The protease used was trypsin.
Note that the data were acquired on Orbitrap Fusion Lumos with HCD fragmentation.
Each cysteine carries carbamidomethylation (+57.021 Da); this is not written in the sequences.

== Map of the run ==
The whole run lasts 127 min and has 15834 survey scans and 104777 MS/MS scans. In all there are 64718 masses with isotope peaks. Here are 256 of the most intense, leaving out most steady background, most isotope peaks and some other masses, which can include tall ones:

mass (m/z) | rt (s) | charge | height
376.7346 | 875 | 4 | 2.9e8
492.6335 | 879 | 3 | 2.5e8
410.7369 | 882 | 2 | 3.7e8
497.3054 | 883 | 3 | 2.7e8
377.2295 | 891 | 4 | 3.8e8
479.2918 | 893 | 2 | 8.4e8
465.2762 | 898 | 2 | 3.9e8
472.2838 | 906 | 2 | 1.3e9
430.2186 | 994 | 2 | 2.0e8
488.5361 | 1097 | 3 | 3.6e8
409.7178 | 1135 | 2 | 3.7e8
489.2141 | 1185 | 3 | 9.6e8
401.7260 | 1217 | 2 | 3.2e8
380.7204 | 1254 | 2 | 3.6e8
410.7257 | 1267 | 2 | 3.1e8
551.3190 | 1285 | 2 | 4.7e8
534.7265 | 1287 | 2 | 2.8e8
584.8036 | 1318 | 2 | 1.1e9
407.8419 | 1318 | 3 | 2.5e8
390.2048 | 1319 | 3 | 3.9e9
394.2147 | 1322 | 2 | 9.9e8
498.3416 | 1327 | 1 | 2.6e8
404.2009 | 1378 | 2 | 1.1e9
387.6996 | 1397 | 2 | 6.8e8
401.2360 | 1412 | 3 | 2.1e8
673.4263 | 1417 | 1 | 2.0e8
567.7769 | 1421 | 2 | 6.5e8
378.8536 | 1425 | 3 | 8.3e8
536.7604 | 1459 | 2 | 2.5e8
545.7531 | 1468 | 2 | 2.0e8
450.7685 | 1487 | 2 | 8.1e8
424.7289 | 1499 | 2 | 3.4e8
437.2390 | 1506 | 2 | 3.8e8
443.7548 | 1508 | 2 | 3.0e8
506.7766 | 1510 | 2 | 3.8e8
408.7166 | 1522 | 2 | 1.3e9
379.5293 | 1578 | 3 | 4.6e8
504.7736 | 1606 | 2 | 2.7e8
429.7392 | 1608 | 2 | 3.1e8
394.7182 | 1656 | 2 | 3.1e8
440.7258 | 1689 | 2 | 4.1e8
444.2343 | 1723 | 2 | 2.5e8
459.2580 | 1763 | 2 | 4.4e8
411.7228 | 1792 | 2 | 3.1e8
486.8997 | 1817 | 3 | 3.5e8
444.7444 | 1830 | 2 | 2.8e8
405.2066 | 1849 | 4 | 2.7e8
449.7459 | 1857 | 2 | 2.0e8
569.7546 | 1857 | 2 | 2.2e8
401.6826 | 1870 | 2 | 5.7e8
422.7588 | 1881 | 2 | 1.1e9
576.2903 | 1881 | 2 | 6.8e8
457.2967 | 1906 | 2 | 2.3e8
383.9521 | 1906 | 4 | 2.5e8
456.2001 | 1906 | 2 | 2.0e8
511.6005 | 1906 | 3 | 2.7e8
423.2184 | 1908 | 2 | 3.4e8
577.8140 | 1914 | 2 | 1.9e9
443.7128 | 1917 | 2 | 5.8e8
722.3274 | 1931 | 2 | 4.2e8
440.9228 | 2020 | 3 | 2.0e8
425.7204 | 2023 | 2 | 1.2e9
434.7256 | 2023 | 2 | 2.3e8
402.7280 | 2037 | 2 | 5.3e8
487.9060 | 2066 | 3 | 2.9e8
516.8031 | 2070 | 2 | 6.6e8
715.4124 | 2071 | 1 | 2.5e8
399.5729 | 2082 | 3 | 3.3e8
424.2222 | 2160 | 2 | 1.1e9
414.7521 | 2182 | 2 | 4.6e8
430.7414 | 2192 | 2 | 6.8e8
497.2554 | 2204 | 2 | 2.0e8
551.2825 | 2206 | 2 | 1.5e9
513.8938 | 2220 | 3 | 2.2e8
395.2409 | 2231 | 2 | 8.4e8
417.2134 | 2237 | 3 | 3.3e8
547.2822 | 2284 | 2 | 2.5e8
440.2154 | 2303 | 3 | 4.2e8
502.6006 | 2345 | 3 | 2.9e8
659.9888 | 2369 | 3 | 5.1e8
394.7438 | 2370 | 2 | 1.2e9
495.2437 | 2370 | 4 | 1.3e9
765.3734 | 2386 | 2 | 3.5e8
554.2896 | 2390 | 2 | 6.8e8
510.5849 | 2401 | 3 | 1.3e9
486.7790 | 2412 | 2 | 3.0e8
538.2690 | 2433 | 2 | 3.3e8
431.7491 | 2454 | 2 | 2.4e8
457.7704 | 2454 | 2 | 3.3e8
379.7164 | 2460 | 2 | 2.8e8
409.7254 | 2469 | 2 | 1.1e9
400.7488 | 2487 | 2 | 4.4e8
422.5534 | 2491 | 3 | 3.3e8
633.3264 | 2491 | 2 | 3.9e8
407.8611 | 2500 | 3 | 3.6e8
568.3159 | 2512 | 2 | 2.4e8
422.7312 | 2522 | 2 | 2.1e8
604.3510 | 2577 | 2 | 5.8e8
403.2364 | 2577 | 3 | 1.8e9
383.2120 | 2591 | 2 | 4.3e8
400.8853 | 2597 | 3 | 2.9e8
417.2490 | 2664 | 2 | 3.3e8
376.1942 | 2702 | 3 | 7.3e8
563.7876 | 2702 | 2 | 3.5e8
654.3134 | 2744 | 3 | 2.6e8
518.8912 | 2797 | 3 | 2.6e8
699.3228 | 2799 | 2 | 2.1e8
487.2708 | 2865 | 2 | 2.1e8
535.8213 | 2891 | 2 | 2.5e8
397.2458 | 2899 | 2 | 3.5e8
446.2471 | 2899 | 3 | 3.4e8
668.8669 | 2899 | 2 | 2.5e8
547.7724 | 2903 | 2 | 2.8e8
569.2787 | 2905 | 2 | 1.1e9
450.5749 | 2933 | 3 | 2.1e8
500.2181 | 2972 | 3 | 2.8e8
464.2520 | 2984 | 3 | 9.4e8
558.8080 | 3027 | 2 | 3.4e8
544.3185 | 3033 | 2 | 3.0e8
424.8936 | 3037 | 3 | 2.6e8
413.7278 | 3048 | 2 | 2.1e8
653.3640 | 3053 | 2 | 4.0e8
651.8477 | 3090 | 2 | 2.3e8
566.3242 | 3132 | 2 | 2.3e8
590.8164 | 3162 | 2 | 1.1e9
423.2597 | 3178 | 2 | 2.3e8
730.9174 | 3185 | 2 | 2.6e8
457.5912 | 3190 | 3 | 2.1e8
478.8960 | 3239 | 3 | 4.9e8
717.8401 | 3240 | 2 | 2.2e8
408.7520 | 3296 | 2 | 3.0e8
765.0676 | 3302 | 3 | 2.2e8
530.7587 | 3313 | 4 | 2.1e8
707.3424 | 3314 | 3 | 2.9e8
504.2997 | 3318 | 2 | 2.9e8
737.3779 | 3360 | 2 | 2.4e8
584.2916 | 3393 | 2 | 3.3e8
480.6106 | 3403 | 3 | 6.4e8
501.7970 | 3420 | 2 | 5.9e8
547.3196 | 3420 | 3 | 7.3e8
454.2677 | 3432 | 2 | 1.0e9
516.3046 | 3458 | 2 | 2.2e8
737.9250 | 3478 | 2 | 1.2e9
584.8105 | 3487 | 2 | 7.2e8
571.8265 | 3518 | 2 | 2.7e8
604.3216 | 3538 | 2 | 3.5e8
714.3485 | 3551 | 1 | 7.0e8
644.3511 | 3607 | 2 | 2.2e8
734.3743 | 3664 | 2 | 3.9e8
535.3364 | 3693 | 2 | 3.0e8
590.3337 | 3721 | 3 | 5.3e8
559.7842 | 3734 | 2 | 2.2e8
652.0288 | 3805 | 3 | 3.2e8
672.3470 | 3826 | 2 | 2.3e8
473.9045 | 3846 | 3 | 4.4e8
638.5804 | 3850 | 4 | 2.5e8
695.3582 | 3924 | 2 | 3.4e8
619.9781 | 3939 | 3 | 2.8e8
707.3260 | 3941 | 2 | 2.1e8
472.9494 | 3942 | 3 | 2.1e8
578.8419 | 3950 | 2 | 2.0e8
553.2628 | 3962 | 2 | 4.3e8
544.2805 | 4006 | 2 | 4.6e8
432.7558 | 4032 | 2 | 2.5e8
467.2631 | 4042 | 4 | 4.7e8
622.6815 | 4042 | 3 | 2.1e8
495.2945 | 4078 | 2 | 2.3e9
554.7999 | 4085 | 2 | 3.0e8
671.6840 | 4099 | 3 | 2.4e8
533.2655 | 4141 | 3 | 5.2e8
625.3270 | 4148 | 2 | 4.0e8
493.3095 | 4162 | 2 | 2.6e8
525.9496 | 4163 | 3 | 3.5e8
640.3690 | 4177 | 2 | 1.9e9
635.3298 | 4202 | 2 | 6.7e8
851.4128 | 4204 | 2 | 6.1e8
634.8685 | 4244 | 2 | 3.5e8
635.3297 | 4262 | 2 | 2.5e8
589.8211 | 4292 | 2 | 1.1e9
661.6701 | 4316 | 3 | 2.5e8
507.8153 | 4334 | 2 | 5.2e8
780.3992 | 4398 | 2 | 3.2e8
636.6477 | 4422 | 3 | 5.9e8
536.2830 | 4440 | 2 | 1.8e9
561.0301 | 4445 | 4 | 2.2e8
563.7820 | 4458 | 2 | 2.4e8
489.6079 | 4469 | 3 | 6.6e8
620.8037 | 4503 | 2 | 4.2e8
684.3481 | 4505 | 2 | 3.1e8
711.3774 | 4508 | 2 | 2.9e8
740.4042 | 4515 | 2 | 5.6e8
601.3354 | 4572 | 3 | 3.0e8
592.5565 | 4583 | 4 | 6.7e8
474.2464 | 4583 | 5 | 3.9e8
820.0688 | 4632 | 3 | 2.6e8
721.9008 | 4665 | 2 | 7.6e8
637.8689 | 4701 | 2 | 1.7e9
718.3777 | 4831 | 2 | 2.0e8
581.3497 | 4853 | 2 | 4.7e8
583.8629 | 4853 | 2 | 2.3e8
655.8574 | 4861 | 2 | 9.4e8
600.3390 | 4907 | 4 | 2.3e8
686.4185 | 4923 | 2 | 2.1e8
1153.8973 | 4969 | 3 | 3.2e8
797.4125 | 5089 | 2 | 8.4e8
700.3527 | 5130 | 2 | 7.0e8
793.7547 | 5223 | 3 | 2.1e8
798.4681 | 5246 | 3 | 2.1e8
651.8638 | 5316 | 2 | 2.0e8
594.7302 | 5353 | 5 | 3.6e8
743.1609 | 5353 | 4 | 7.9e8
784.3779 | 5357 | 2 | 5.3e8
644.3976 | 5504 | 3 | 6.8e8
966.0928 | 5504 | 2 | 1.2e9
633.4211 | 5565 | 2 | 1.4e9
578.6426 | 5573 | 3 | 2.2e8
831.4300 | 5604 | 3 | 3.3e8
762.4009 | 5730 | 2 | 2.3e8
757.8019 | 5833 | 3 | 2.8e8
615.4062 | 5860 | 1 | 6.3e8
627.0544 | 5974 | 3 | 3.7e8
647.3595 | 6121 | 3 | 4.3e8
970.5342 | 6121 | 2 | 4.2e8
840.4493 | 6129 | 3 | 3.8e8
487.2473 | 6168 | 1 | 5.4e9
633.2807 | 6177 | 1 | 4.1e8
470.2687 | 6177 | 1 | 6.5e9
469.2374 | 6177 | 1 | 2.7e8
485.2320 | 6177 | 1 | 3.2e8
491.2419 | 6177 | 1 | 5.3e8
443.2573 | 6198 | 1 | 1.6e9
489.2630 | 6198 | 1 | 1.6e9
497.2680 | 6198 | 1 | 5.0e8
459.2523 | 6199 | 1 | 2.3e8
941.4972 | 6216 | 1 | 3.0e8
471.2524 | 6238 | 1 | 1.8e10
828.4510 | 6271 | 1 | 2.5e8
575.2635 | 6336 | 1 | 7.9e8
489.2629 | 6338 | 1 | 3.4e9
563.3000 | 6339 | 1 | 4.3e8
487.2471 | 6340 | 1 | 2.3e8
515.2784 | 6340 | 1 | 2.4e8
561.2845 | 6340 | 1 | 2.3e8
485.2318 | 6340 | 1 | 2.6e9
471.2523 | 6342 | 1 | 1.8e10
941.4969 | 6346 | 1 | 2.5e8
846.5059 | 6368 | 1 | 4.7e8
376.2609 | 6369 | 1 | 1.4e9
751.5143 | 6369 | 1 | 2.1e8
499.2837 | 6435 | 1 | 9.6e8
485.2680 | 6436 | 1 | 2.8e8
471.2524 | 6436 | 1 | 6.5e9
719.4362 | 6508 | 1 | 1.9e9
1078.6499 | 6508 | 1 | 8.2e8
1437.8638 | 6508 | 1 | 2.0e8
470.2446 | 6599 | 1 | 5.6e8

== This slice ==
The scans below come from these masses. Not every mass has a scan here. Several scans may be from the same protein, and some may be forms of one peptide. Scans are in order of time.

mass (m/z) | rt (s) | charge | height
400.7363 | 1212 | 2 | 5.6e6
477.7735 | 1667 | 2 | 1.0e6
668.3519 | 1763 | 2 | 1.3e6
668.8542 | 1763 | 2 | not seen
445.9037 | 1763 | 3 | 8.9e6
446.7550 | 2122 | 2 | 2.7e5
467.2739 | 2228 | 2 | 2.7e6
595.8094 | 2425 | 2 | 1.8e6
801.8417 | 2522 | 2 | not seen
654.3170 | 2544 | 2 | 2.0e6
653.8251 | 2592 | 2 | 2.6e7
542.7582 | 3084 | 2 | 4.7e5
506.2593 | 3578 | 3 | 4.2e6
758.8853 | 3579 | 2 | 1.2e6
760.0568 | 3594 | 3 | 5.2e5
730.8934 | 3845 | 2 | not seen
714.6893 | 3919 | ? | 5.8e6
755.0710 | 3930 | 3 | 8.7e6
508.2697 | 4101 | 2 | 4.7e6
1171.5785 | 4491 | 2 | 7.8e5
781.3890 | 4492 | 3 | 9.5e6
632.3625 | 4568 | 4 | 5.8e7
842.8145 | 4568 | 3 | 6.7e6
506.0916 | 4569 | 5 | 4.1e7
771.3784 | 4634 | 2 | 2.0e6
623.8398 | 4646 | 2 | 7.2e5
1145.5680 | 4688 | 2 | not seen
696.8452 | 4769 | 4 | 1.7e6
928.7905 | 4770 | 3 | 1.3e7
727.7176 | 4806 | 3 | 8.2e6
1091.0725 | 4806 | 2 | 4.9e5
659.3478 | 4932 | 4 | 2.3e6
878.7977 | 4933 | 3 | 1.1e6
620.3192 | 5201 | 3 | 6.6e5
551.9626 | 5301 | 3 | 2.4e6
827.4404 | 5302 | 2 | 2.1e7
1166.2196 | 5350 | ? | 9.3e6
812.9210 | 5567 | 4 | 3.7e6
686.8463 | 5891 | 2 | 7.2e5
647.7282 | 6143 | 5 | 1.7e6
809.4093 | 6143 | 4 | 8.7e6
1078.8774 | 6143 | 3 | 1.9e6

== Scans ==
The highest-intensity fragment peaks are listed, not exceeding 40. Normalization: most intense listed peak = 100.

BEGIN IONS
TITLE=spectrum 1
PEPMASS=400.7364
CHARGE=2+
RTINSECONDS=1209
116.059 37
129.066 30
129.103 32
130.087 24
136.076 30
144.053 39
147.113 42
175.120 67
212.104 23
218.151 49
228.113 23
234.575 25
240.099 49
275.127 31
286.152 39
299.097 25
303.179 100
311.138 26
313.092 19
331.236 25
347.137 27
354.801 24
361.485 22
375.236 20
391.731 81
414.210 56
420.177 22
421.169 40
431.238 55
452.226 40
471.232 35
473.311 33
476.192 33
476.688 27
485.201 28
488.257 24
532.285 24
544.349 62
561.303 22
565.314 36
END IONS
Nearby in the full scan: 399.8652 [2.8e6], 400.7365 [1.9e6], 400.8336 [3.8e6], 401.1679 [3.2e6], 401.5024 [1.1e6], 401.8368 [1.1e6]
Explained peaks: 147.113: y1, 218.151: y2, 331.236: y3, 473.311: y5, 544.349: y6, 129.103: y1-H2O, 130.087: y1-NH3, 240.099: b2-NH3, 311.138: b3-NH3, 452.226: b5-H2O, 565.314: b6-H2O, 391.731: p-H2O^2
Peptide matches:
#1 QQAAALAK (confidence 98%)

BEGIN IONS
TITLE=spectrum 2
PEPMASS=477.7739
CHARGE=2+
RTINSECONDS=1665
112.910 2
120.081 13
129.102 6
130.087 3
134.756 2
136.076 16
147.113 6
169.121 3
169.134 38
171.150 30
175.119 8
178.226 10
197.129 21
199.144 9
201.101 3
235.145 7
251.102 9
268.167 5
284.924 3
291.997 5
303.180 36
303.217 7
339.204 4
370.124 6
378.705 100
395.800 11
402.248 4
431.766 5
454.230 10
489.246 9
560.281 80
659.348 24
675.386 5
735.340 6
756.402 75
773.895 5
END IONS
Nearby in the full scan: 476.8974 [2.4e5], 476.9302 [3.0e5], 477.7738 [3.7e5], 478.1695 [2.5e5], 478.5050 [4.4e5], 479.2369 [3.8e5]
Explained peaks: 175.119: y1, 303.180: y2, 489.246: y4, 560.281: y5, 659.348: y6, 756.402: y7, 378.705: y7^2, 199.144: b2, 171.150: a2, 169.134: int VP-CO, 197.129: int VP, 268.167: int PVA, 339.204: int PVAA, 454.230: int PVAAD
Peptide matches:
#1 VVPVAADQR (confidence 99%)

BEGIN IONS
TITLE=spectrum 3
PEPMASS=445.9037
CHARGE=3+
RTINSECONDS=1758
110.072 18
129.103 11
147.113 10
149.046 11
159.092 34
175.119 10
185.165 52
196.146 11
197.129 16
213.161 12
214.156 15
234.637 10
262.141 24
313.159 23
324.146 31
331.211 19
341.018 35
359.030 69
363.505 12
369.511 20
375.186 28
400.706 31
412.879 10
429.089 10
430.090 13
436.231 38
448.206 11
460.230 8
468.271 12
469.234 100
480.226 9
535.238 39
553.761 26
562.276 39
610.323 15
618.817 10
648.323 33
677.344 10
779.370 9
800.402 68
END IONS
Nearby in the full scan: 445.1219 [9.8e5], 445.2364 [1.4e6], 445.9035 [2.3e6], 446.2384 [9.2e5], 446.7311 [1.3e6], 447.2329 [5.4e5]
Explained peaks: 175.119: y1, 331.211: y3, 468.271: y4, 234.637: y4^2, 800.402: y8, 400.706: y8^2, 469.234: y9^2, 313.159: y9^3, 562.276: y10^2, 375.186: y10^3, 618.817: y11^2, 412.879: y11^3, 213.161: b2, 460.230: y9-H2O^2, 553.761: y10-NH3^2, 185.165: a2, 324.146: int WH, 110.072: imm. H, 159.092: imm. W
Peptide matches:
#1 VIWHGSSTHGVR (confidence 99%)

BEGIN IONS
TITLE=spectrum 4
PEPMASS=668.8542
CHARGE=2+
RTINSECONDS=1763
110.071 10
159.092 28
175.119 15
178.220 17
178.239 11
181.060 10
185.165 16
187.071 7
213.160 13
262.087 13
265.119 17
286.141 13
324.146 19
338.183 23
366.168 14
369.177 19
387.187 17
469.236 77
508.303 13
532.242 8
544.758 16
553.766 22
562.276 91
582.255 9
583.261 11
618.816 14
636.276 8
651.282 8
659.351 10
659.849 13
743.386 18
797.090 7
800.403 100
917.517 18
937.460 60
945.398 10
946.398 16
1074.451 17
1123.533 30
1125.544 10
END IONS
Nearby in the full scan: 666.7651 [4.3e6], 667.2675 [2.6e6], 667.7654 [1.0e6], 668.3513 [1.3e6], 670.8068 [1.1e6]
Explained peaks: 175.119: y1, 743.386: y7, 800.403: y8, 937.460: y9, 469.236: y9^2, 1123.533: y10, 562.276: y10^2, 618.816: y11^2, 213.160: b2, 553.766: y10-NH3^2, 185.165: a2, 659.351: p-H2O^2, 324.146: int WH, 110.071: imm. H, 159.092: imm. W, 659.849: p-H2O^2 13C
Peptide matches:
#1 VIWHGSSTHGVR at M+1 (confidence 99%)

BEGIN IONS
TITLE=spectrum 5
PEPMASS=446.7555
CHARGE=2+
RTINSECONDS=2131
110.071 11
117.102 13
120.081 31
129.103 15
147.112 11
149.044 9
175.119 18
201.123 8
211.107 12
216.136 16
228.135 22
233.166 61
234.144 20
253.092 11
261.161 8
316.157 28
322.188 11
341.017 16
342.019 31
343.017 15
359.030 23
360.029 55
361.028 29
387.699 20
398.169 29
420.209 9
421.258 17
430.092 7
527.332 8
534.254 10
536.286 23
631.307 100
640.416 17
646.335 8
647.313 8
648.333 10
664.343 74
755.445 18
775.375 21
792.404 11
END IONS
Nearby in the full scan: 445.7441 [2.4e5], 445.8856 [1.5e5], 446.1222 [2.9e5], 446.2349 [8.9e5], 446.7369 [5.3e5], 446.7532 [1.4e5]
Explained peaks: 175.119: y1, 527.332: y5, 640.416: y6, 755.445: y7, 253.092: b2, 110.071: imm. H
Peptide matches:
#1 HDLAPALR (confidence 90%)

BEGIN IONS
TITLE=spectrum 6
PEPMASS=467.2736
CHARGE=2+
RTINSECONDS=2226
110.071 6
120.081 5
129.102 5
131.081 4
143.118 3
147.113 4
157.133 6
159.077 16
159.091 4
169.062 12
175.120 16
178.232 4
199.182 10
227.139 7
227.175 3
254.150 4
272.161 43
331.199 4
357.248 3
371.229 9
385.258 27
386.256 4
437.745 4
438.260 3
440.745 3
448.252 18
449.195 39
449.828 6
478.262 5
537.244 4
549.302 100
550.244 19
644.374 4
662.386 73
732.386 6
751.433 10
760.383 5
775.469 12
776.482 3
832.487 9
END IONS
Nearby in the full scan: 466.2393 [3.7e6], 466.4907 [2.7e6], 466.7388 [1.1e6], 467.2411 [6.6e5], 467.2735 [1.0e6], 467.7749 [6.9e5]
Explained peaks: 175.120: y1, 448.252: y4, 549.302: y5, 662.386: y6, 775.469: y7, 832.487: y8, 159.077: b2, 272.161: b3, 644.374: y6-H2O, 254.150: b3-H2O, 131.081: a2, 199.182: int LI-CO, 227.175: int LI
Peptide matches:
#1 TGLITTTAR (confidence 99%)

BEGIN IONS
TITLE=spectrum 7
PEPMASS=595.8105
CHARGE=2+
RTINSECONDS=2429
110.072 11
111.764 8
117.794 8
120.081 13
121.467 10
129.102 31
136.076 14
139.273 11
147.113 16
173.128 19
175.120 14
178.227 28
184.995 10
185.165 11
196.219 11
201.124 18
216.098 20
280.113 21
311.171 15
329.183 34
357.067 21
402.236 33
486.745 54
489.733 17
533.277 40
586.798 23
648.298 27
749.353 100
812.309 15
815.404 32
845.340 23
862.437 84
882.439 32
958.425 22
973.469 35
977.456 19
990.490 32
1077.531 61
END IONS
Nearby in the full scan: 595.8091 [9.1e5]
Explained peaks: 147.113: y1, 402.236: y4, 533.277: y5, 648.298: y6, 749.353: y7, 862.437: y8, 990.490: y9, 1077.531: y10, 201.124: b2, 329.183: b3, 129.102: y1-H2O, 973.469: y9-NH3, 486.745: y9-H2O^2, 311.171: b3-H2O, 173.128: a2, 586.798: p-H2O^2, 216.098: int SQ
Peptide matches:
#1 ISQLTN(deam)MGPTK (confidence 99%)

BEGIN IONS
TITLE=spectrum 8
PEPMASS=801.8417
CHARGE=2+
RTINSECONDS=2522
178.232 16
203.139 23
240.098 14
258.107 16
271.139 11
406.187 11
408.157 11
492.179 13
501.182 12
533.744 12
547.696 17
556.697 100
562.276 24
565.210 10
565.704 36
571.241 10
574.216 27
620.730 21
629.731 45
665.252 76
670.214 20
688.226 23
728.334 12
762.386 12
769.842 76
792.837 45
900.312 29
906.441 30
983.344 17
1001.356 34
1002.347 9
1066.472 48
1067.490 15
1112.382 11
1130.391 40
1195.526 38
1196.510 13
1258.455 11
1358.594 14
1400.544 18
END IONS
Explained peaks: 406.187: y3, 562.276: y5, 762.386: y7, 906.441: y9, 1066.472: y10, 533.744: y10^2, 1195.526: y11, 1358.594: y12, 728.334: y13^2, 408.157: b3, 769.842: p-CH4SO^2, 792.837: p-H2O^2
Peptide matches:
#1 M(ox)PYECGSSLGVCAR (confidence 99%)

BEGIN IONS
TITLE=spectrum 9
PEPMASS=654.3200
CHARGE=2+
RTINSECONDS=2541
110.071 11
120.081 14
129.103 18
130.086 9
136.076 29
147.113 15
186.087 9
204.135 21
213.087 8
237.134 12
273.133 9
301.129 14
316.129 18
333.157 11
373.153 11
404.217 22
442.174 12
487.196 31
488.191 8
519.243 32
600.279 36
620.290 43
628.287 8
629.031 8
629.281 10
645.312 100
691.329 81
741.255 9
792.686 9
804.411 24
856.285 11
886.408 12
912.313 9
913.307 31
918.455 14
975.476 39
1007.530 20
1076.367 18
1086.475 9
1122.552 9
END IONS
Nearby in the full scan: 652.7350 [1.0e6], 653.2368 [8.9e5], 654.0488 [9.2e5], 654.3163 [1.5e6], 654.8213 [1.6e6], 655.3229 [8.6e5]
Explained peaks: 147.113: y1, 204.135: y2, 404.217: y4, 519.243: y5, 620.290: y6, 691.329: y7, 804.411: y8, 918.455: y9, 975.476: y10, 1122.552: y11, 186.087: b2, 333.157: b3, 129.103: y1-H2O, 130.086: y1-NH3, 316.129: b3-NH3, 373.153: b4-NH3, 487.196: b5-NH3, 600.279: b6-NH3, 886.408: b9-H2O, 645.312: p-H2O^2, 120.081: imm. F
Peptide matches:
#1 QGFGNIATN(deam)AEGK (confidence 99%)

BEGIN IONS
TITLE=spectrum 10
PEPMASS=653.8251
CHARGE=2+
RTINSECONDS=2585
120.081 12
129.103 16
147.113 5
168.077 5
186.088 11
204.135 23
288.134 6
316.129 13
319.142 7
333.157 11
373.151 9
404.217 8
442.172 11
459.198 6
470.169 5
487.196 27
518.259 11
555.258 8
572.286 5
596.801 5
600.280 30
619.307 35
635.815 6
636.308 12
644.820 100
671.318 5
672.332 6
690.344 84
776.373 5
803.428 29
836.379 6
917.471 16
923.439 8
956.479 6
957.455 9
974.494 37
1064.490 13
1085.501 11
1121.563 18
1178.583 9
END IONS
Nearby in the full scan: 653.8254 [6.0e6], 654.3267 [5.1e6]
Relative to scan 9, the neutral mass is about 0.99 Da lighter. Shared peaks include scan 9's b2, b3, y1, y2 and y4. Shifted by that mass: scan 9's y5 to 518.259, y6 to 619.307, y7 to 690.344, y8 to 803.428, y9 to 917.471.
Explained peaks: 147.113: y1, 204.135: y2, 404.217: y4, 518.259: y5, 619.307: y6, 690.344: y7, 803.428: y8, 917.471: y9, 974.494: y10, 1121.563: y11, 1178.583: y12, 186.088: b2, 333.157: b3, 129.103: y1-H2O, 672.332: y7-H2O, 956.479: y10-H2O, 168.077: b2-H2O, 316.129: b3-NH3, 373.151: b4-NH3, 487.196: b5-NH3, 600.280: b6-NH3, 671.318: b7-NH3, 957.455: b10-NH3, 1085.501: b11-H2O, 644.820: p-H2O^2, 319.142: int FGN, 120.081: imm. F
Peptide matches:
#1 QGFGNIATNAEGK (confidence 99%)

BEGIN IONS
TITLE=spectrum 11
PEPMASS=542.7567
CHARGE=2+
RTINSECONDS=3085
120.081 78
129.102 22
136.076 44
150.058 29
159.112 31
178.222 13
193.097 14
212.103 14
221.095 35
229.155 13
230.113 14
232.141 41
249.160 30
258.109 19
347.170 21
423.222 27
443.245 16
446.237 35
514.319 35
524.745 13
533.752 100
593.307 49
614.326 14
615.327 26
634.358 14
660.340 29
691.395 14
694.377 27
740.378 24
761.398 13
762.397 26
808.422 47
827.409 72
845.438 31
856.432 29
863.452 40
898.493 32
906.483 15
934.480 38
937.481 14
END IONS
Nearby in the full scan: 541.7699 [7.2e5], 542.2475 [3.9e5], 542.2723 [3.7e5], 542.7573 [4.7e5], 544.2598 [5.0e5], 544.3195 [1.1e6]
Explained peaks: 232.141: y2, 347.170: y3, 446.237: y4, 593.307: y5, 740.378: y6, 827.409: y7, 258.109: b2, 230.113: a2, 533.752: p-H2O^2, 120.081: imm. F
Peptide matches:
#1 QESFFVDGR (confidence 99%)

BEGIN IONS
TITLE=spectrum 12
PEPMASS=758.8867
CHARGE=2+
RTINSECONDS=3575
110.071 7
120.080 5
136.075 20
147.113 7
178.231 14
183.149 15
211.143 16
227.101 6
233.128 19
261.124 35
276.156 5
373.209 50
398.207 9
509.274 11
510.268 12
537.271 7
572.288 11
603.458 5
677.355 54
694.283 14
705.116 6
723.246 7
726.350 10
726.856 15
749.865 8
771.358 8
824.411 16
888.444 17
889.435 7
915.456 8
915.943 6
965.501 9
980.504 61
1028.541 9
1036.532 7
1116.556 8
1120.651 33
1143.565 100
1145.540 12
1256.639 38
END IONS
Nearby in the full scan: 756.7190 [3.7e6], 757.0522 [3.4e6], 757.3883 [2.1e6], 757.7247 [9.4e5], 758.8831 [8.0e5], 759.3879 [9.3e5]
Explained peaks: 147.113: y1, 276.156: y2, 373.209: y3, 510.268: y4, 824.411: y6, 980.504: y8, 1143.565: y9, 572.288: y9^2, 1256.639: y10, 677.355: y11^2, 261.124: b2, 537.271: b4, 233.128: a2, 509.274: a4, 183.149: int PI-CO, 211.143: int PI, 110.071: imm. H, 136.075: imm. Y
Peptide matches:
#1 YPIYGVQWHPEK (confidence 99%)

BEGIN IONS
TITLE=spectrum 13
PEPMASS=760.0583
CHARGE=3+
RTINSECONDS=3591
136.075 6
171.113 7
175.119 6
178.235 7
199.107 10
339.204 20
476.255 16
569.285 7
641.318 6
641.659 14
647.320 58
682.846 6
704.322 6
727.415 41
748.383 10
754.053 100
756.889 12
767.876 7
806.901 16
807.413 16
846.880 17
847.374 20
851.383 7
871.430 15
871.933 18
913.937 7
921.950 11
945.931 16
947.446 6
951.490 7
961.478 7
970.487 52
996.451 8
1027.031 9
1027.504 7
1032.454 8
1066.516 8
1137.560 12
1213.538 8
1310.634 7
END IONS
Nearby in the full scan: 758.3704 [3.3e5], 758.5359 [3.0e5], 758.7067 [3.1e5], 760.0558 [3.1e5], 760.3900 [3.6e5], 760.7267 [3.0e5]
Explained peaks: 175.119: y1, 727.415: y6, 951.490: y8, 476.255: y8^2, 1066.516: y9, 1137.560: y10, 569.285: y10^2, 682.846: y12^2, 806.901: y14^2, 871.430: y15^2, 921.950: y16^2, 970.487: y17^2, 647.320: y17^3, 1027.031: y18^2, 339.204: b3, 961.478: y17-H2O^2, 1310.634: b12-NH3, 767.876: b14-NH3^2, 754.053: p-H2O^3, 171.113: int VA, 199.107: int PT, 704.322: int PTETFQ, 871.933: y15^2 13C
Peptide matches:
#1 QPIPTETFQVADSHPEVVQR (confidence 99%)

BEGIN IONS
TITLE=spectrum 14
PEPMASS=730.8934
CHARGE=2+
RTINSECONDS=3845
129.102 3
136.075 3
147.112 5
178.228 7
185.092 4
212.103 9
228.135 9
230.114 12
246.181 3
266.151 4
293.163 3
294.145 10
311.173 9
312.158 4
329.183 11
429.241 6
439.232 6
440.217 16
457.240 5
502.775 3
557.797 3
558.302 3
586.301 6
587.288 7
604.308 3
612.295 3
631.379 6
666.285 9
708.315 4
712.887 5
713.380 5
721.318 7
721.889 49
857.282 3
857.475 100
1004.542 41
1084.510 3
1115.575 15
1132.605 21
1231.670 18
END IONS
Explained peaks: 147.112: y1, 246.181: y2, 631.379: y6, 857.475: y8, 429.241: y8^2, 1004.542: y9, 502.775: y9^2, 1132.605: y10, 1231.670: y11, 230.114: b2, 329.183: b3, 457.240: b4, 604.308: b5, 129.102: y1-H2O, 1115.575: y10-NH3, 557.797: y10-H2O^2, 212.103: b2-H2O, 311.173: b3-H2O, 312.158: b3-NH3, 439.232: b4-H2O, 440.217: b4-NH3, 586.301: b5-H2O, 587.288: b5-NH3, 1084.510: b10-H2O, 721.889: p-H2O^2, 228.135: int VQ, 558.302: y10-H2O^2 13C
Peptide matches:
#1 QTVQFPEANSLVK (confidence 99%)

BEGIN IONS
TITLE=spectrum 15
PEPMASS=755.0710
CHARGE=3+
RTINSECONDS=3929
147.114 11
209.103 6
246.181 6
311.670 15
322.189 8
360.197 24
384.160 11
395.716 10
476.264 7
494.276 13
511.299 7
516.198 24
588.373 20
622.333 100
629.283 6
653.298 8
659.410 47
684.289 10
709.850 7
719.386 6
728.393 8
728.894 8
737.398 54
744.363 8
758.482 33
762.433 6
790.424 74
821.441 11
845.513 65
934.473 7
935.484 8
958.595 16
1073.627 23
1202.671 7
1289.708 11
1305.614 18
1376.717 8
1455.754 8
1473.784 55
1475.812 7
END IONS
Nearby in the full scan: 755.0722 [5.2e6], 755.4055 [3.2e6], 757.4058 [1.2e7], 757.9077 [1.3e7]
Explained peaks: 147.114: y1, 246.181: y2, 588.373: y5, 659.410: y6, 758.482: y7, 845.513: y8, 958.595: y9, 1073.627: y10, 1202.671: y11, 1289.708: y12, 1473.784: y14, 737.398: y14^2, 821.441: y16^2, 209.103: b2, 322.189: b3, 494.276: b5, 622.333: b6, 311.670: b6^2, 719.386: b7, 360.197: b7^2, 790.424: b8, 395.716: b8^2, 1305.614: b13, 709.850: b14^2, 728.393: y14-H2O^2, 476.264: b5-H2O, 744.363: b15-H2O^2, 762.433: a8, 516.198: int PSSED, 629.283: int PSSEDL, 728.894: y14-H2O^2 13C
Peptide matches:
#1 AHLTAQPAPSSEDLSVATQIVK (confidence 99%)

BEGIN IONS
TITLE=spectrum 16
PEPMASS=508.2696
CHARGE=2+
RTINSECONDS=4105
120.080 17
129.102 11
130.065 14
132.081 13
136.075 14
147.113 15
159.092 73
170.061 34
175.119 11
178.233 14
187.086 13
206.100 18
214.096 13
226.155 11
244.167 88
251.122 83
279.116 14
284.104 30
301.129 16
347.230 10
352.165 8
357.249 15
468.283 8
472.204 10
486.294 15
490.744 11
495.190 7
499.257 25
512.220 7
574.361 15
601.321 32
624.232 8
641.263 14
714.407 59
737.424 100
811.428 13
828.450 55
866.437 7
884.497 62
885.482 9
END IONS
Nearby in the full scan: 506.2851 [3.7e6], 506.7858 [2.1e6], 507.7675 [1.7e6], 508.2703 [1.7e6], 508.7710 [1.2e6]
Explained peaks: 147.113: y1, 347.230: y3, 574.361: y5, 737.424: y6, 884.497: y7, 279.116: b2, 129.102: y1-H2O, 251.122: a2, 499.257: p-H2O^2, 120.080: imm. F, 136.075: imm. Y
Peptide matches:
#1 MFYNLSIK (confidence 90%)
Apparently also in the isolation window: WNLDELPK/2 at m/z 507.77, with 244.167: y2, 301.129: b2, 357.249: y3, 486.294: y4, 601.321: y5, 714.407: y6, 828.450: y7

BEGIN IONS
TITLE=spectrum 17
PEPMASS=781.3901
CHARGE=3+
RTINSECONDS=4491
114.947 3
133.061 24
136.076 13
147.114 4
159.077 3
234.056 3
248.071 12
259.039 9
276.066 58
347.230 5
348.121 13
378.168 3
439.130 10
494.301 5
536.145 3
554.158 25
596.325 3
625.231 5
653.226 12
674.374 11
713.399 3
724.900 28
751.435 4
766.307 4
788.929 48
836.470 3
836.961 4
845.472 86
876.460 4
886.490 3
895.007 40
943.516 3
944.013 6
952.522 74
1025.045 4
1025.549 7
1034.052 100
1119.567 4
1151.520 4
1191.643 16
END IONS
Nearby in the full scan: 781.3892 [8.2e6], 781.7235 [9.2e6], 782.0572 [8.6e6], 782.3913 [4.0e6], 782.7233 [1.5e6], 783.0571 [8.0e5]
Explained peaks: 147.114: y1, 347.230: y3, 494.301: y4, 751.435: y7, 1191.643: y12, 596.325: y12^2, 674.374: y13^2, 724.900: y14^2, 788.929: y15^2, 845.472: y16^2, 895.007: y17^2, 952.522: y18^2, 1034.052: y19^2, 276.066: b2, 439.130: b3, 554.158: b4, 653.226: b5, 766.307: b6, 1151.520: b9, 836.470: y16-H2O^2, 836.961: y16-NH3^2, 886.490: y17-NH3^2, 943.516: y18-H2O^2, 944.013: y18-NH3^2, 1025.045: y19-H2O^2, 536.145: b4-H2O, 248.071: a2, 625.231: a5, 378.168: int YDV, 136.076: imm. Y, 1025.549: y19-H2O^2 13C
Peptide matches:
#1 DCYDVLQTRPSGAQSGIFSIK (confidence 99%)

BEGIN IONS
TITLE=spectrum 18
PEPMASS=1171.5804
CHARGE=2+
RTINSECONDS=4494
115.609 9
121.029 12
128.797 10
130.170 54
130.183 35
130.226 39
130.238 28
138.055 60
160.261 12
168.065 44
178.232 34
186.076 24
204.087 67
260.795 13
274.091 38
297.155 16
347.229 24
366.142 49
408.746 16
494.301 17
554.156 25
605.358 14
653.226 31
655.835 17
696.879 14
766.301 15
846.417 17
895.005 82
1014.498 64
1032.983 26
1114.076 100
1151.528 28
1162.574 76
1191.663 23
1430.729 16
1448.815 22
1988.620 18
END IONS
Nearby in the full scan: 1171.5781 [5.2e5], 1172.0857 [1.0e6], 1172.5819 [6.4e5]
Same neutral mass as scan 17, in a different charge state and at about the same time. Shared peaks include that scan's b4, b5, b6, b9, y3, y4 and y17^2.
Explained peaks: 347.229: y3, 494.301: y4, 895.005: y17^2, 1114.076: y20^2, 554.156: b4, 653.226: b5, 766.301: b6, 1151.528: b9, 1032.983: b19-H2O^2, 1162.574: p-H2O^2
Peptide matches:
#1 DCYDVLQTRPSGAQSGIFSIK (confidence 90%)

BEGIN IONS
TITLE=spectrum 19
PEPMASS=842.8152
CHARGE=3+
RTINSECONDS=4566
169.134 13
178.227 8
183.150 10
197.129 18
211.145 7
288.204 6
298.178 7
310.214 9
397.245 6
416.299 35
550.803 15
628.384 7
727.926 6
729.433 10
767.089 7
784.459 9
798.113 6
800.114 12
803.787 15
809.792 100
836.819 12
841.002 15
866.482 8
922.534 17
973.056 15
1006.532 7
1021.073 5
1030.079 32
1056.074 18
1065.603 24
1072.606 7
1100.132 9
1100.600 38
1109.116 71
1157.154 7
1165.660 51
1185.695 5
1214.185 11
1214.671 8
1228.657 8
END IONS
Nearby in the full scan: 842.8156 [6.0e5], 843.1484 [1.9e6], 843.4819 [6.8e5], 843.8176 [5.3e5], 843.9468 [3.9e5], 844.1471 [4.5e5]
Explained peaks: 416.299: y3, 628.384: y5, 729.433: y6, 866.482: y7, 1100.600: y9, 550.803: y9^2, 1228.657: y10, 727.926: y12^2, 784.459: y13^2, 841.002: y14^2, 922.534: y15^2, 973.056: y16^2, 1030.079: y17^2, 1065.603: y18^2, 1109.116: y19^2, 1165.660: y20^2, 1214.185: y21^2, 809.792: y21^3, 197.129: b2, 310.214: b3, 397.245: b4, 1072.606: b10, 1185.695: b11, 1056.074: b19^2, 1021.073: y17-H2O^2, 1157.154: y20-NH3^2, 169.134: a2, 836.819: p-H2O^3, 183.150: int PL-CO, 211.145: int PL, 298.178: int PLS
Peptide matches:
#1 VPLSANTYLLLIQPHHTPDLRK (confidence 99%)

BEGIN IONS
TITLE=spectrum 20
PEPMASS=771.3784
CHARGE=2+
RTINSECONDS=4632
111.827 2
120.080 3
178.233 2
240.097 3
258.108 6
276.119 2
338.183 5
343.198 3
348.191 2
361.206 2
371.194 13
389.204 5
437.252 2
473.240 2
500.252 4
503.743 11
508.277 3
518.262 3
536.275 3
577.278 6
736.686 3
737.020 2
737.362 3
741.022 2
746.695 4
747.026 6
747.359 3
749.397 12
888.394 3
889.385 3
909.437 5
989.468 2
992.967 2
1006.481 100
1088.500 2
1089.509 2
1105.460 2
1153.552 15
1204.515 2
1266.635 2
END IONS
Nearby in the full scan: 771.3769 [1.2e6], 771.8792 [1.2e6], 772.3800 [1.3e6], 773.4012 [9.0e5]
Explained peaks: 749.397: y7, 1006.481: y9, 503.743: y9^2, 1153.552: y10, 577.278: y10^2, 1266.635: y11, 276.119: b3, 389.204: b4, 536.275: b5, 258.108: b3-H2O, 371.194: b4-H2O, 518.262: b5-H2O, 508.277: a5, 348.191: int SLF, 120.080: imm. F
Peptide matches:
#1 STSLFPCPSGVFSR (confidence 90%)

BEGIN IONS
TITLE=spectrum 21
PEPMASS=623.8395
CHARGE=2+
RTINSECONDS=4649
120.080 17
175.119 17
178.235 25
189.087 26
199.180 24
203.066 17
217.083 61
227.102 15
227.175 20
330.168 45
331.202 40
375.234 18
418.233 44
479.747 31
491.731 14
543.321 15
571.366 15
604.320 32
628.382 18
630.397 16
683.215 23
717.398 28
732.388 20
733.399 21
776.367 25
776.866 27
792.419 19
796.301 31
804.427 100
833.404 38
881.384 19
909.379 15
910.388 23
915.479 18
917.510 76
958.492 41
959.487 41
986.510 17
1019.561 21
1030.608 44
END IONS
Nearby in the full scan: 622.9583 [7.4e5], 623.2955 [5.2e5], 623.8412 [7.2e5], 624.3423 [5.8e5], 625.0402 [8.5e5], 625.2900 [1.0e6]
Explained peaks: 331.202: y3, 418.233: y4, 604.320: y5, 717.398: y6, 804.427: y7, 917.510: y8, 1030.608: y9, 217.083: b2, 330.168: b3, 189.087: a2, 227.175: int IL
Peptide matches:
#1 SEILSLWSPSK (confidence 99%)

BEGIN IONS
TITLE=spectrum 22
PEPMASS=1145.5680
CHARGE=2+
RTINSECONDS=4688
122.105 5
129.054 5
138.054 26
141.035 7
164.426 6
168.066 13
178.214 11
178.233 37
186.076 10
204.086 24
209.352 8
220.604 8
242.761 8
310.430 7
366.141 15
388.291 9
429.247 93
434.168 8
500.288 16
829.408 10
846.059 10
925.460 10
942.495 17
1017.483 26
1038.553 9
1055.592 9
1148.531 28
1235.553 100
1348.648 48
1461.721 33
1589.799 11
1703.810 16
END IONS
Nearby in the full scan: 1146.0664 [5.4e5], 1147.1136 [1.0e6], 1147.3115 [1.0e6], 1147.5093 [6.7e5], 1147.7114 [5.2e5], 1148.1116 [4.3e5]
Explained peaks: 429.247: y4, 500.288: y5, 1017.483: y9, 1148.531: y10, 1235.553: y11, 1348.648: y12, 1461.721: y13, 1589.799: y14, 1703.810: y15, 829.408: b8, 942.495: b9, 1055.592: b10, 925.460: b9-NH3, 1038.553: b10-NH3
Peptide matches:
#1 AVTDSINQLISMCTQQAPGQK (confidence 90%)

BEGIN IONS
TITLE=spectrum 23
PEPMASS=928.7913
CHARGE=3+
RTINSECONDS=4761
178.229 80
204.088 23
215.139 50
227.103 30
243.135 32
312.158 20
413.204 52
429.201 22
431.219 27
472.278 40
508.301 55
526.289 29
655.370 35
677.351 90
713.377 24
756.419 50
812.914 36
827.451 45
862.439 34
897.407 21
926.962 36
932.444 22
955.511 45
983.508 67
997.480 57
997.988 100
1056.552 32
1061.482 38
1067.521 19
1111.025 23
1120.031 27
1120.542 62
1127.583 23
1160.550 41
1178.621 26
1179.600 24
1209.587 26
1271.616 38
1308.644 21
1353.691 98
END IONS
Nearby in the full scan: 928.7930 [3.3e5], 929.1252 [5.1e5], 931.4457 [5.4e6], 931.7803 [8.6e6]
Explained peaks: 508.301: y4, 655.370: y5, 756.419: y6, 827.451: y7, 955.511: y8, 1056.552: y9, 1127.583: y10, 1353.691: y12, 677.351: y12^2, 812.914: y15^2, 862.439: y16^2, 926.962: y17^2, 983.508: y18^2, 1271.616: y23^2, 243.135: b2, 429.201: b4, 932.444: b8, 1061.482: b9, 1160.550: b10, 215.139: a2, 227.103: int PE
Peptide matches:
#1 LEGEDQFLEVAEAPEATQATFPVHR (confidence 99%)

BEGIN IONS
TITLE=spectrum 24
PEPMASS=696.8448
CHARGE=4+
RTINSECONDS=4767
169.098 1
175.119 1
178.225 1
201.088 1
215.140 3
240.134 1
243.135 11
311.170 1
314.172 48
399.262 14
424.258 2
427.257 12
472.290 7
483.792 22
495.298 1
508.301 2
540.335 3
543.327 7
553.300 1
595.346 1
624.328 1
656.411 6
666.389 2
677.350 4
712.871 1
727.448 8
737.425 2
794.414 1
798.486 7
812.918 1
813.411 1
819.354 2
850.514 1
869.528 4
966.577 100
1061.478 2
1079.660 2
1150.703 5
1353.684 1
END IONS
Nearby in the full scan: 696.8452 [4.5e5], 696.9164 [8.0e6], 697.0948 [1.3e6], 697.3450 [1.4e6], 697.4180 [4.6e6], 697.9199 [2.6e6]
Same neutral mass as scan 23, in a different charge state and at about the same time. Recurring here: that scan's b2, b9, y4, y12 and y12^2.
Explained peaks: 175.119: y1, 508.301: y4, 1353.684: y12, 677.350: y12^2, 712.871: y13^2, 243.135: b2, 819.354: b7, 1061.478: b9, 215.140: a2
Peptide matches:
#1 LEGEDQFLEVAEAPEATQATFPVHR (confidence 90%)
Apparently also in the isolation window: LEALPAAALAPLSR/2 at m/z 696.92, with 314.172: b3, 427.257: b4, 472.290: y4, 543.327: y5, 595.346: b6, 656.411: y6, 727.448: y7, 737.425: b8, 798.486: y8, 869.528: y9, 966.577: y10, 1079.660: y11, 1150.703: y12

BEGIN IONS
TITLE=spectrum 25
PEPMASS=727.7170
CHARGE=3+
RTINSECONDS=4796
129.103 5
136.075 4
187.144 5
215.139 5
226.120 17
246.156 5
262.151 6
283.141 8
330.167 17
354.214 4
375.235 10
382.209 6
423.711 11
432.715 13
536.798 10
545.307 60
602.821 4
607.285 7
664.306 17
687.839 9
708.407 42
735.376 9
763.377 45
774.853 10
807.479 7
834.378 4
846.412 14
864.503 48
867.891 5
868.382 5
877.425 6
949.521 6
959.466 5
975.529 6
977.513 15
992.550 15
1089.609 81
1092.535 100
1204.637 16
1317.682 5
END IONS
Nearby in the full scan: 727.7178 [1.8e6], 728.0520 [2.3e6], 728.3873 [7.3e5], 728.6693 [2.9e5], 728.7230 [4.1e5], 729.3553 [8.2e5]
Explained peaks: 262.151: y2, 375.235: y3, 708.407: y6, 807.479: y7, 864.503: y8, 992.550: y9, 1089.609: y10, 545.307: y10^2, 1204.637: y11, 602.821: y11^2, 607.285: b5, 664.306: b6, 763.377: b7, 432.715: b8^2, 977.513: b9, 1092.535: b10, 687.839: b13^2, 975.529: y9-NH3, 536.798: y10-NH3^2, 846.412: b8-H2O, 423.711: b8-H2O^2, 735.376: a7, 187.144: int TL-CO, 215.139: int TL, 226.120: int PQ, 283.141: int PQG, 330.167: int TLD, 382.209: int PQGV, 136.075: imm. Y
Peptide matches:
#1 RESYAGVTLDPQGVYGIISR (confidence 99%)

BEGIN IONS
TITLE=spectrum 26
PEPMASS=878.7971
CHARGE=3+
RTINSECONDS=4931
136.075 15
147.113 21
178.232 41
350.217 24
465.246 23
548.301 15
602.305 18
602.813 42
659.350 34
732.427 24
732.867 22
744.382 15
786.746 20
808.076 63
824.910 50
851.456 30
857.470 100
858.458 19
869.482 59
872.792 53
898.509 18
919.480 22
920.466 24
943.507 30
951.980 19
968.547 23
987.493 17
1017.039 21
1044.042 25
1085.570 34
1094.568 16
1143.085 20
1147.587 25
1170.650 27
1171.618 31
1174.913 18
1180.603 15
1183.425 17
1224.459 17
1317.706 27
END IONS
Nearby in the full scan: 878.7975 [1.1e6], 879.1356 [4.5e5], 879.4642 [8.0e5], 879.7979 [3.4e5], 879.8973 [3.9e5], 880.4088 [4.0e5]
Explained peaks: 147.113: y1, 548.301: y5, 732.427: y7, 869.482: y8, 968.547: y9, 1170.650: y11, 858.458: y16^2, 943.507: y18^2, 1017.039: y19^2, 1085.570: y20^2, 1143.085: y21^2, 808.076: y22^3, 350.217: b3, 465.246: b4, 602.305: b5, 919.480: b8, 1147.587: b10, 602.813: b11^2, 1317.706: b12, 659.350: b12^2, 732.867: b13^2, 951.980: b17^2, 987.493: b18^2, 1044.042: b19^2, 1094.568: b20^2, 1180.603: b22^2, 824.910: b15-H2O^2, 1171.618: b22-H2O^2, 872.792: p-H2O^3
Peptide matches:
#1 VIHDHFGIVEGLM(ox)TTVHAITATQK (confidence 99%)

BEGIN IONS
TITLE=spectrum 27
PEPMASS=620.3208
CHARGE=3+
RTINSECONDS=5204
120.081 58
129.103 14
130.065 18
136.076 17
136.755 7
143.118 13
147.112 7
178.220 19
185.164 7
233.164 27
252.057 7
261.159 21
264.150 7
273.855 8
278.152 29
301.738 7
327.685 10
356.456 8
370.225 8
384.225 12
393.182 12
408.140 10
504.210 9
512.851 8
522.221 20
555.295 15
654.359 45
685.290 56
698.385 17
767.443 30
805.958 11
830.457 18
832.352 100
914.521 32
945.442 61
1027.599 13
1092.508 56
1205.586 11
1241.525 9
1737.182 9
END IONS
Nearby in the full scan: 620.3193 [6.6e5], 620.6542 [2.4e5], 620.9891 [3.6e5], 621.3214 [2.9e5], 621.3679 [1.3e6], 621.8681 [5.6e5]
Explained peaks: 147.112: y1, 278.152: y2, 393.182: y3, 522.221: y4, 685.290: y5, 832.352: y6, 945.442: y7, 1092.508: y8, 1205.586: y9, 555.295: b5, 654.359: b6, 327.685: b6^2, 767.443: b7, 384.225: b7^2, 914.521: b8, 1027.599: b9, 129.103: y1-H2O, 504.210: y4-H2O, 233.164: int LF-CO, 261.159: int LF, 408.140: int YED, 120.081: imm. F, 136.076: imm. Y
Peptide matches:
#1 SKNPQVLFLFYEDMK (confidence 99%)

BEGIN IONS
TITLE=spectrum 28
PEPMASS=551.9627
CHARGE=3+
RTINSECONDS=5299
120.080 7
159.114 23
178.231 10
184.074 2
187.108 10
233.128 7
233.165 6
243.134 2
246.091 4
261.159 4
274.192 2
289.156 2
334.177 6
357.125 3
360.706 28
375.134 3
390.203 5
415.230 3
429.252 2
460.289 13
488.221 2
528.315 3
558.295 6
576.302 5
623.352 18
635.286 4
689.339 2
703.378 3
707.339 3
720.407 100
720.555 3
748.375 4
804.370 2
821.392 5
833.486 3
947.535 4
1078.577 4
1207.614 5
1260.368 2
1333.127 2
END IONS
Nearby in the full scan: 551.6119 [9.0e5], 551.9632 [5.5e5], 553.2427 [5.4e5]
Explained peaks: 274.192: y2, 460.289: y4, 623.352: y5, 720.407: y6, 360.706: y6^2, 833.486: y7, 947.535: y8, 1078.577: y9, 1207.614: y10, 187.108: b2, 334.177: b3, 576.302: b5, 707.339: b6, 821.392: b7, 703.378: y6-NH3, 429.252: b4-H2O, 558.295: b5-H2O, 689.339: b6-H2O, 804.370: b7-NH3, 159.114: a2, 233.165: int FL-CO, 243.134: int LE, 246.091: int MN, 261.159: int FL, 357.125: int EMN-H2O, 375.134: int EMN, 390.203: int FLE, 488.221: int LEMN, 120.080: imm. F
Peptide matches:
#1 SVFLEMNIPYSVVR (confidence 99%)

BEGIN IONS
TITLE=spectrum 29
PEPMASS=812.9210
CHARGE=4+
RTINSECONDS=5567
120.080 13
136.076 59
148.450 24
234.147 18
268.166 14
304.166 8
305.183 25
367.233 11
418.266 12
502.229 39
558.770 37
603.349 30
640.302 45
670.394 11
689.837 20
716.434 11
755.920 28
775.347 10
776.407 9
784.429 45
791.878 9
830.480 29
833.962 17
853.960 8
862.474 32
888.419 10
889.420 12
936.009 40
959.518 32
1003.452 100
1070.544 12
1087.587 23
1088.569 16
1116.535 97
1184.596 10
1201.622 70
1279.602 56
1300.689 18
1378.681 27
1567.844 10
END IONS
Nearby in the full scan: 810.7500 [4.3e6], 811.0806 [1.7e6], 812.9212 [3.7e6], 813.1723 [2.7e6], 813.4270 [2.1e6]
Explained peaks: 234.147: y2, 305.183: y3, 418.266: y4, 603.349: y6, 716.434: y7, 830.480: y8, 959.518: y9, 1087.587: y10, 1201.622: y11, 1300.689: y12, 755.920: y14^2, 1567.844: y15, 784.429: y15^2, 833.962: y16^2, 862.474: y17^2, 936.009: y18^2, 775.347: b6, 888.419: b7, 1003.452: b8, 502.229: b8^2, 1116.535: b9, 558.770: b9^2, 1279.602: b10, 640.302: b10^2, 1378.681: b11, 689.837: b11^2, 791.878: b13^2, 1070.544: y10-NH3, 1184.596: y11-NH3, 853.960: y17-NH3^2, 268.166: int GPL, 304.166: int VFG, 367.233: int VGPL, 120.080: imm. F, 136.076: imm. Y
Peptide matches:
#1 NPREDYLDIYVFGVGPLVNQENINALASK (confidence 99%)

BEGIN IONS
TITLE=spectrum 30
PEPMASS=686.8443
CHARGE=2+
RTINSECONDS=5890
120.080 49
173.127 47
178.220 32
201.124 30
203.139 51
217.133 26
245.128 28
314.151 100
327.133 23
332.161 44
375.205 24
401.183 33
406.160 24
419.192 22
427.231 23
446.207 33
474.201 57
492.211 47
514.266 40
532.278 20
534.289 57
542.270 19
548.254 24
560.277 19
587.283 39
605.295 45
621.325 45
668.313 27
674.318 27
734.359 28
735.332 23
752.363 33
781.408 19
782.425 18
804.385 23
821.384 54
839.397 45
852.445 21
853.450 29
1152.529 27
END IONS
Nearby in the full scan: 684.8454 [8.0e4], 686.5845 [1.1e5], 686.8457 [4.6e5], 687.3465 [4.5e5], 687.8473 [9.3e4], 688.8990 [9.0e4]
Explained peaks: 203.139: y2, 534.289: y5, 621.325: y6, 492.211: b4, 605.295: b5, 752.363: b6, 839.397: b7, 327.133: b3-H2O, 474.201: b4-H2O, 587.283: b5-H2O, 734.359: b6-H2O, 735.332: b6-NH3, 821.384: b7-H2O, 1152.529: b10-H2O, 173.127: int SI-CO, 201.124: int SI, 217.133: int PF-CO, 245.128: int PF, 314.151: int FSP-H2O, 332.161: int FSP, 375.205: int NFI, 419.192: int SPFS, 120.080: imm. F
Peptide matches:
#1 ETNFIFSPFSIA (confidence 90%)

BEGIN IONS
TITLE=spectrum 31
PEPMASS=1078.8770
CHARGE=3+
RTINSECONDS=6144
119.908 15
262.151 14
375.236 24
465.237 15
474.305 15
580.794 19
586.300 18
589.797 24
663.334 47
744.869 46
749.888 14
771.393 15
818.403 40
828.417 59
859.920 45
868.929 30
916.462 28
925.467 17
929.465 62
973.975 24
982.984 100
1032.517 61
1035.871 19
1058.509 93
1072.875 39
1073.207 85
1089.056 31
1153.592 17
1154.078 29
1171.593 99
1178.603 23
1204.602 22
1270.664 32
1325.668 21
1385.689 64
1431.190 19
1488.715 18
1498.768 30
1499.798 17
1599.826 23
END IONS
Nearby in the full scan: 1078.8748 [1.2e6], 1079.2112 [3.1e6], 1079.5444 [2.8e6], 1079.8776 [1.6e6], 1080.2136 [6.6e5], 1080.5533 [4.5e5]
Explained peaks: 262.151: y2, 375.236: y3, 474.305: y4, 771.393: y6, 828.417: y7, 929.465: y8, 465.237: y8^2, 1058.509: y9, 1171.593: y10, 586.300: y10^2, 1270.664: y11, 1385.689: y12, 1498.768: y13, 749.888: y13^2, 1599.826: y14, 1178.603: b11, 589.797: b11^2, 1325.668: b12, 663.334: b12^2, 1488.715: b13, 744.869: b13^2, 818.403: b14^2, 868.929: b15^2, 925.467: b16^2, 982.984: b17^2, 1032.517: b18^2, 1089.056: b19^2, 1153.592: b20^2, 580.794: b11-H2O^2, 859.920: b15-H2O^2, 916.462: b16-H2O^2, 973.975: b17-H2O^2, 1072.875: p-H2O^3, 1073.207: p-NH3^3
Peptide matches:
#1 EHRQEAGLGSLFYFTLDVLETGCHVLSR (confidence 99%)

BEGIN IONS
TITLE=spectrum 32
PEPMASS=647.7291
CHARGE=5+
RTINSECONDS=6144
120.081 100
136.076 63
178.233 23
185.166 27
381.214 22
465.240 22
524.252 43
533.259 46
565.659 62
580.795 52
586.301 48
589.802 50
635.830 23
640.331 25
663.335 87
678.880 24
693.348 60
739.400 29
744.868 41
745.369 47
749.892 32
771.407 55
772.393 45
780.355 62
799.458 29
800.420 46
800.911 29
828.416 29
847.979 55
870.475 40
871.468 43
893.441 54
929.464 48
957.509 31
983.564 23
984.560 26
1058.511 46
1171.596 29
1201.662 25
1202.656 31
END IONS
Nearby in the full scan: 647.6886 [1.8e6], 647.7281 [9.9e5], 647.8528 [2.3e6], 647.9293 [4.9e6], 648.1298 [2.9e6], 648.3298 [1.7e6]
The same neutral mass as scan 31, at another charge and at about the same time. The peaks in common include scan 31's b13^2, y7, y8, y8^2, y9, y10, y10^2 and y13^2.
Explained peaks: 828.416: y7, 929.464: y8, 465.240: y8^2, 1058.511: y9, 1171.596: y10, 586.301: y10^2, 635.830: y11^2, 693.348: y12^2, 749.892: y13^2, 800.420: y14^2, 533.259: b10^2, 589.802: b11^2, 663.335: b12^2, 744.868: b13^2, 524.252: b10-H2O^2, 580.795: b11-H2O^2, 120.081: imm. F, 136.076: imm. Y, 745.369: b13^2 13C
Peptide matches:
#1 EHRQEAGLGSLFYFTLDVLETGCHVLSR (confidence 90%)
Apparently also in the isolation window: VLDPNTVFALVNYISFK/3 at m/z 647.36, with 381.214: y3, 640.331: b6, 739.400: b7, 771.407: y6, 870.475: y7, 957.509: b9, 983.564: y8, 1201.662: y10

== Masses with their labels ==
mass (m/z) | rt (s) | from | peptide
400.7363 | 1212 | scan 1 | QQAAALAK
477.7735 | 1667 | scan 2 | VVPVAADQR
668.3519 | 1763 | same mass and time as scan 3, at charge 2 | VIWHGSSTHGVR
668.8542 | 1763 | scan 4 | VIWHGSSTHGVR at M+1
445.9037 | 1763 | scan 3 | VIWHGSSTHGVR
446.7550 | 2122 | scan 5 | HDLAPALR
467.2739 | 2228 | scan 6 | TGLITTTAR
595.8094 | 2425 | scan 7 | ISQLTN(deam)MGPTK
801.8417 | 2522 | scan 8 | M(ox)PYECGSSLGVCAR
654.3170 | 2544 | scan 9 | QGFGNIATN(deam)AEGK
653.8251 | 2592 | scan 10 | QGFGNIATNAEGK
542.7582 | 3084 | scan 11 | QESFFVDGR
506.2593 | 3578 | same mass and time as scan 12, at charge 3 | YPIYGVQWHPEK
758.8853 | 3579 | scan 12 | YPIYGVQWHPEK
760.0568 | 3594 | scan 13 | QPIPTETFQVADSHPEVVQR
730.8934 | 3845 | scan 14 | QTVQFPEANSLVK
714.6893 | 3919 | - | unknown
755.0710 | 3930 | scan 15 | AHLTAQPAPSSEDLSVATQIVK
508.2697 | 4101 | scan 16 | MFYNLSIK
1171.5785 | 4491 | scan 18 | DCYDVLQTRPSGAQSGIFSIK
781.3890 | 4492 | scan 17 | DCYDVLQTRPSGAQSGIFSIK
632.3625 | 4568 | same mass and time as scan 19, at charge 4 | VPLSANTYLLLIQPHHTPDLRK
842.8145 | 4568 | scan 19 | VPLSANTYLLLIQPHHTPDLRK
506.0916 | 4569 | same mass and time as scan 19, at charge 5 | VPLSANTYLLLIQPHHTPDLRK
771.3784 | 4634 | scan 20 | STSLFPCPSGVFSR
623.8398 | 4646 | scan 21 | SEILSLWSPSK
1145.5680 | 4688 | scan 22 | AVTDSINQLISMCTQQAPGQK
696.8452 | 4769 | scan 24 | LEGEDQFLEVAEAPEATQATFPVHR
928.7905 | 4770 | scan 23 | LEGEDQFLEVAEAPEATQATFPVHR
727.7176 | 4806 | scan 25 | RESYAGVTLDPQGVYGIISR
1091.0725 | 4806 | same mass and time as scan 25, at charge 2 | RESYAGVTLDPQGVYGIISR
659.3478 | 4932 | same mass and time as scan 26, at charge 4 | VIHDHFGIVEGLM(ox)TTVHAITATQK
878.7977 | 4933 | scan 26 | VIHDHFGIVEGLM(ox)TTVHAITATQK
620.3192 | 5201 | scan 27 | SKNPQVLFLFYEDMK
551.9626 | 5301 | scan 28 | SVFLEMNIPYSVVR
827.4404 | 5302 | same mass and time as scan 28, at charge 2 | SVFLEMNIPYSVVR
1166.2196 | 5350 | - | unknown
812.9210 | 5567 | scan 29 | NPREDYLDIYVFGVGPLVNQENINALASK
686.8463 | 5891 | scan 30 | ETNFIFSPFSIA
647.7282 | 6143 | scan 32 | EHRQEAGLGSLFYFTLDVLETGCHVLSR
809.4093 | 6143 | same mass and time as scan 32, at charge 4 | EHRQEAGLGSLFYFTLDVLETGCHVLSR
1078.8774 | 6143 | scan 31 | EHRQEAGLGSLFYFTLDVLETGCHVLSR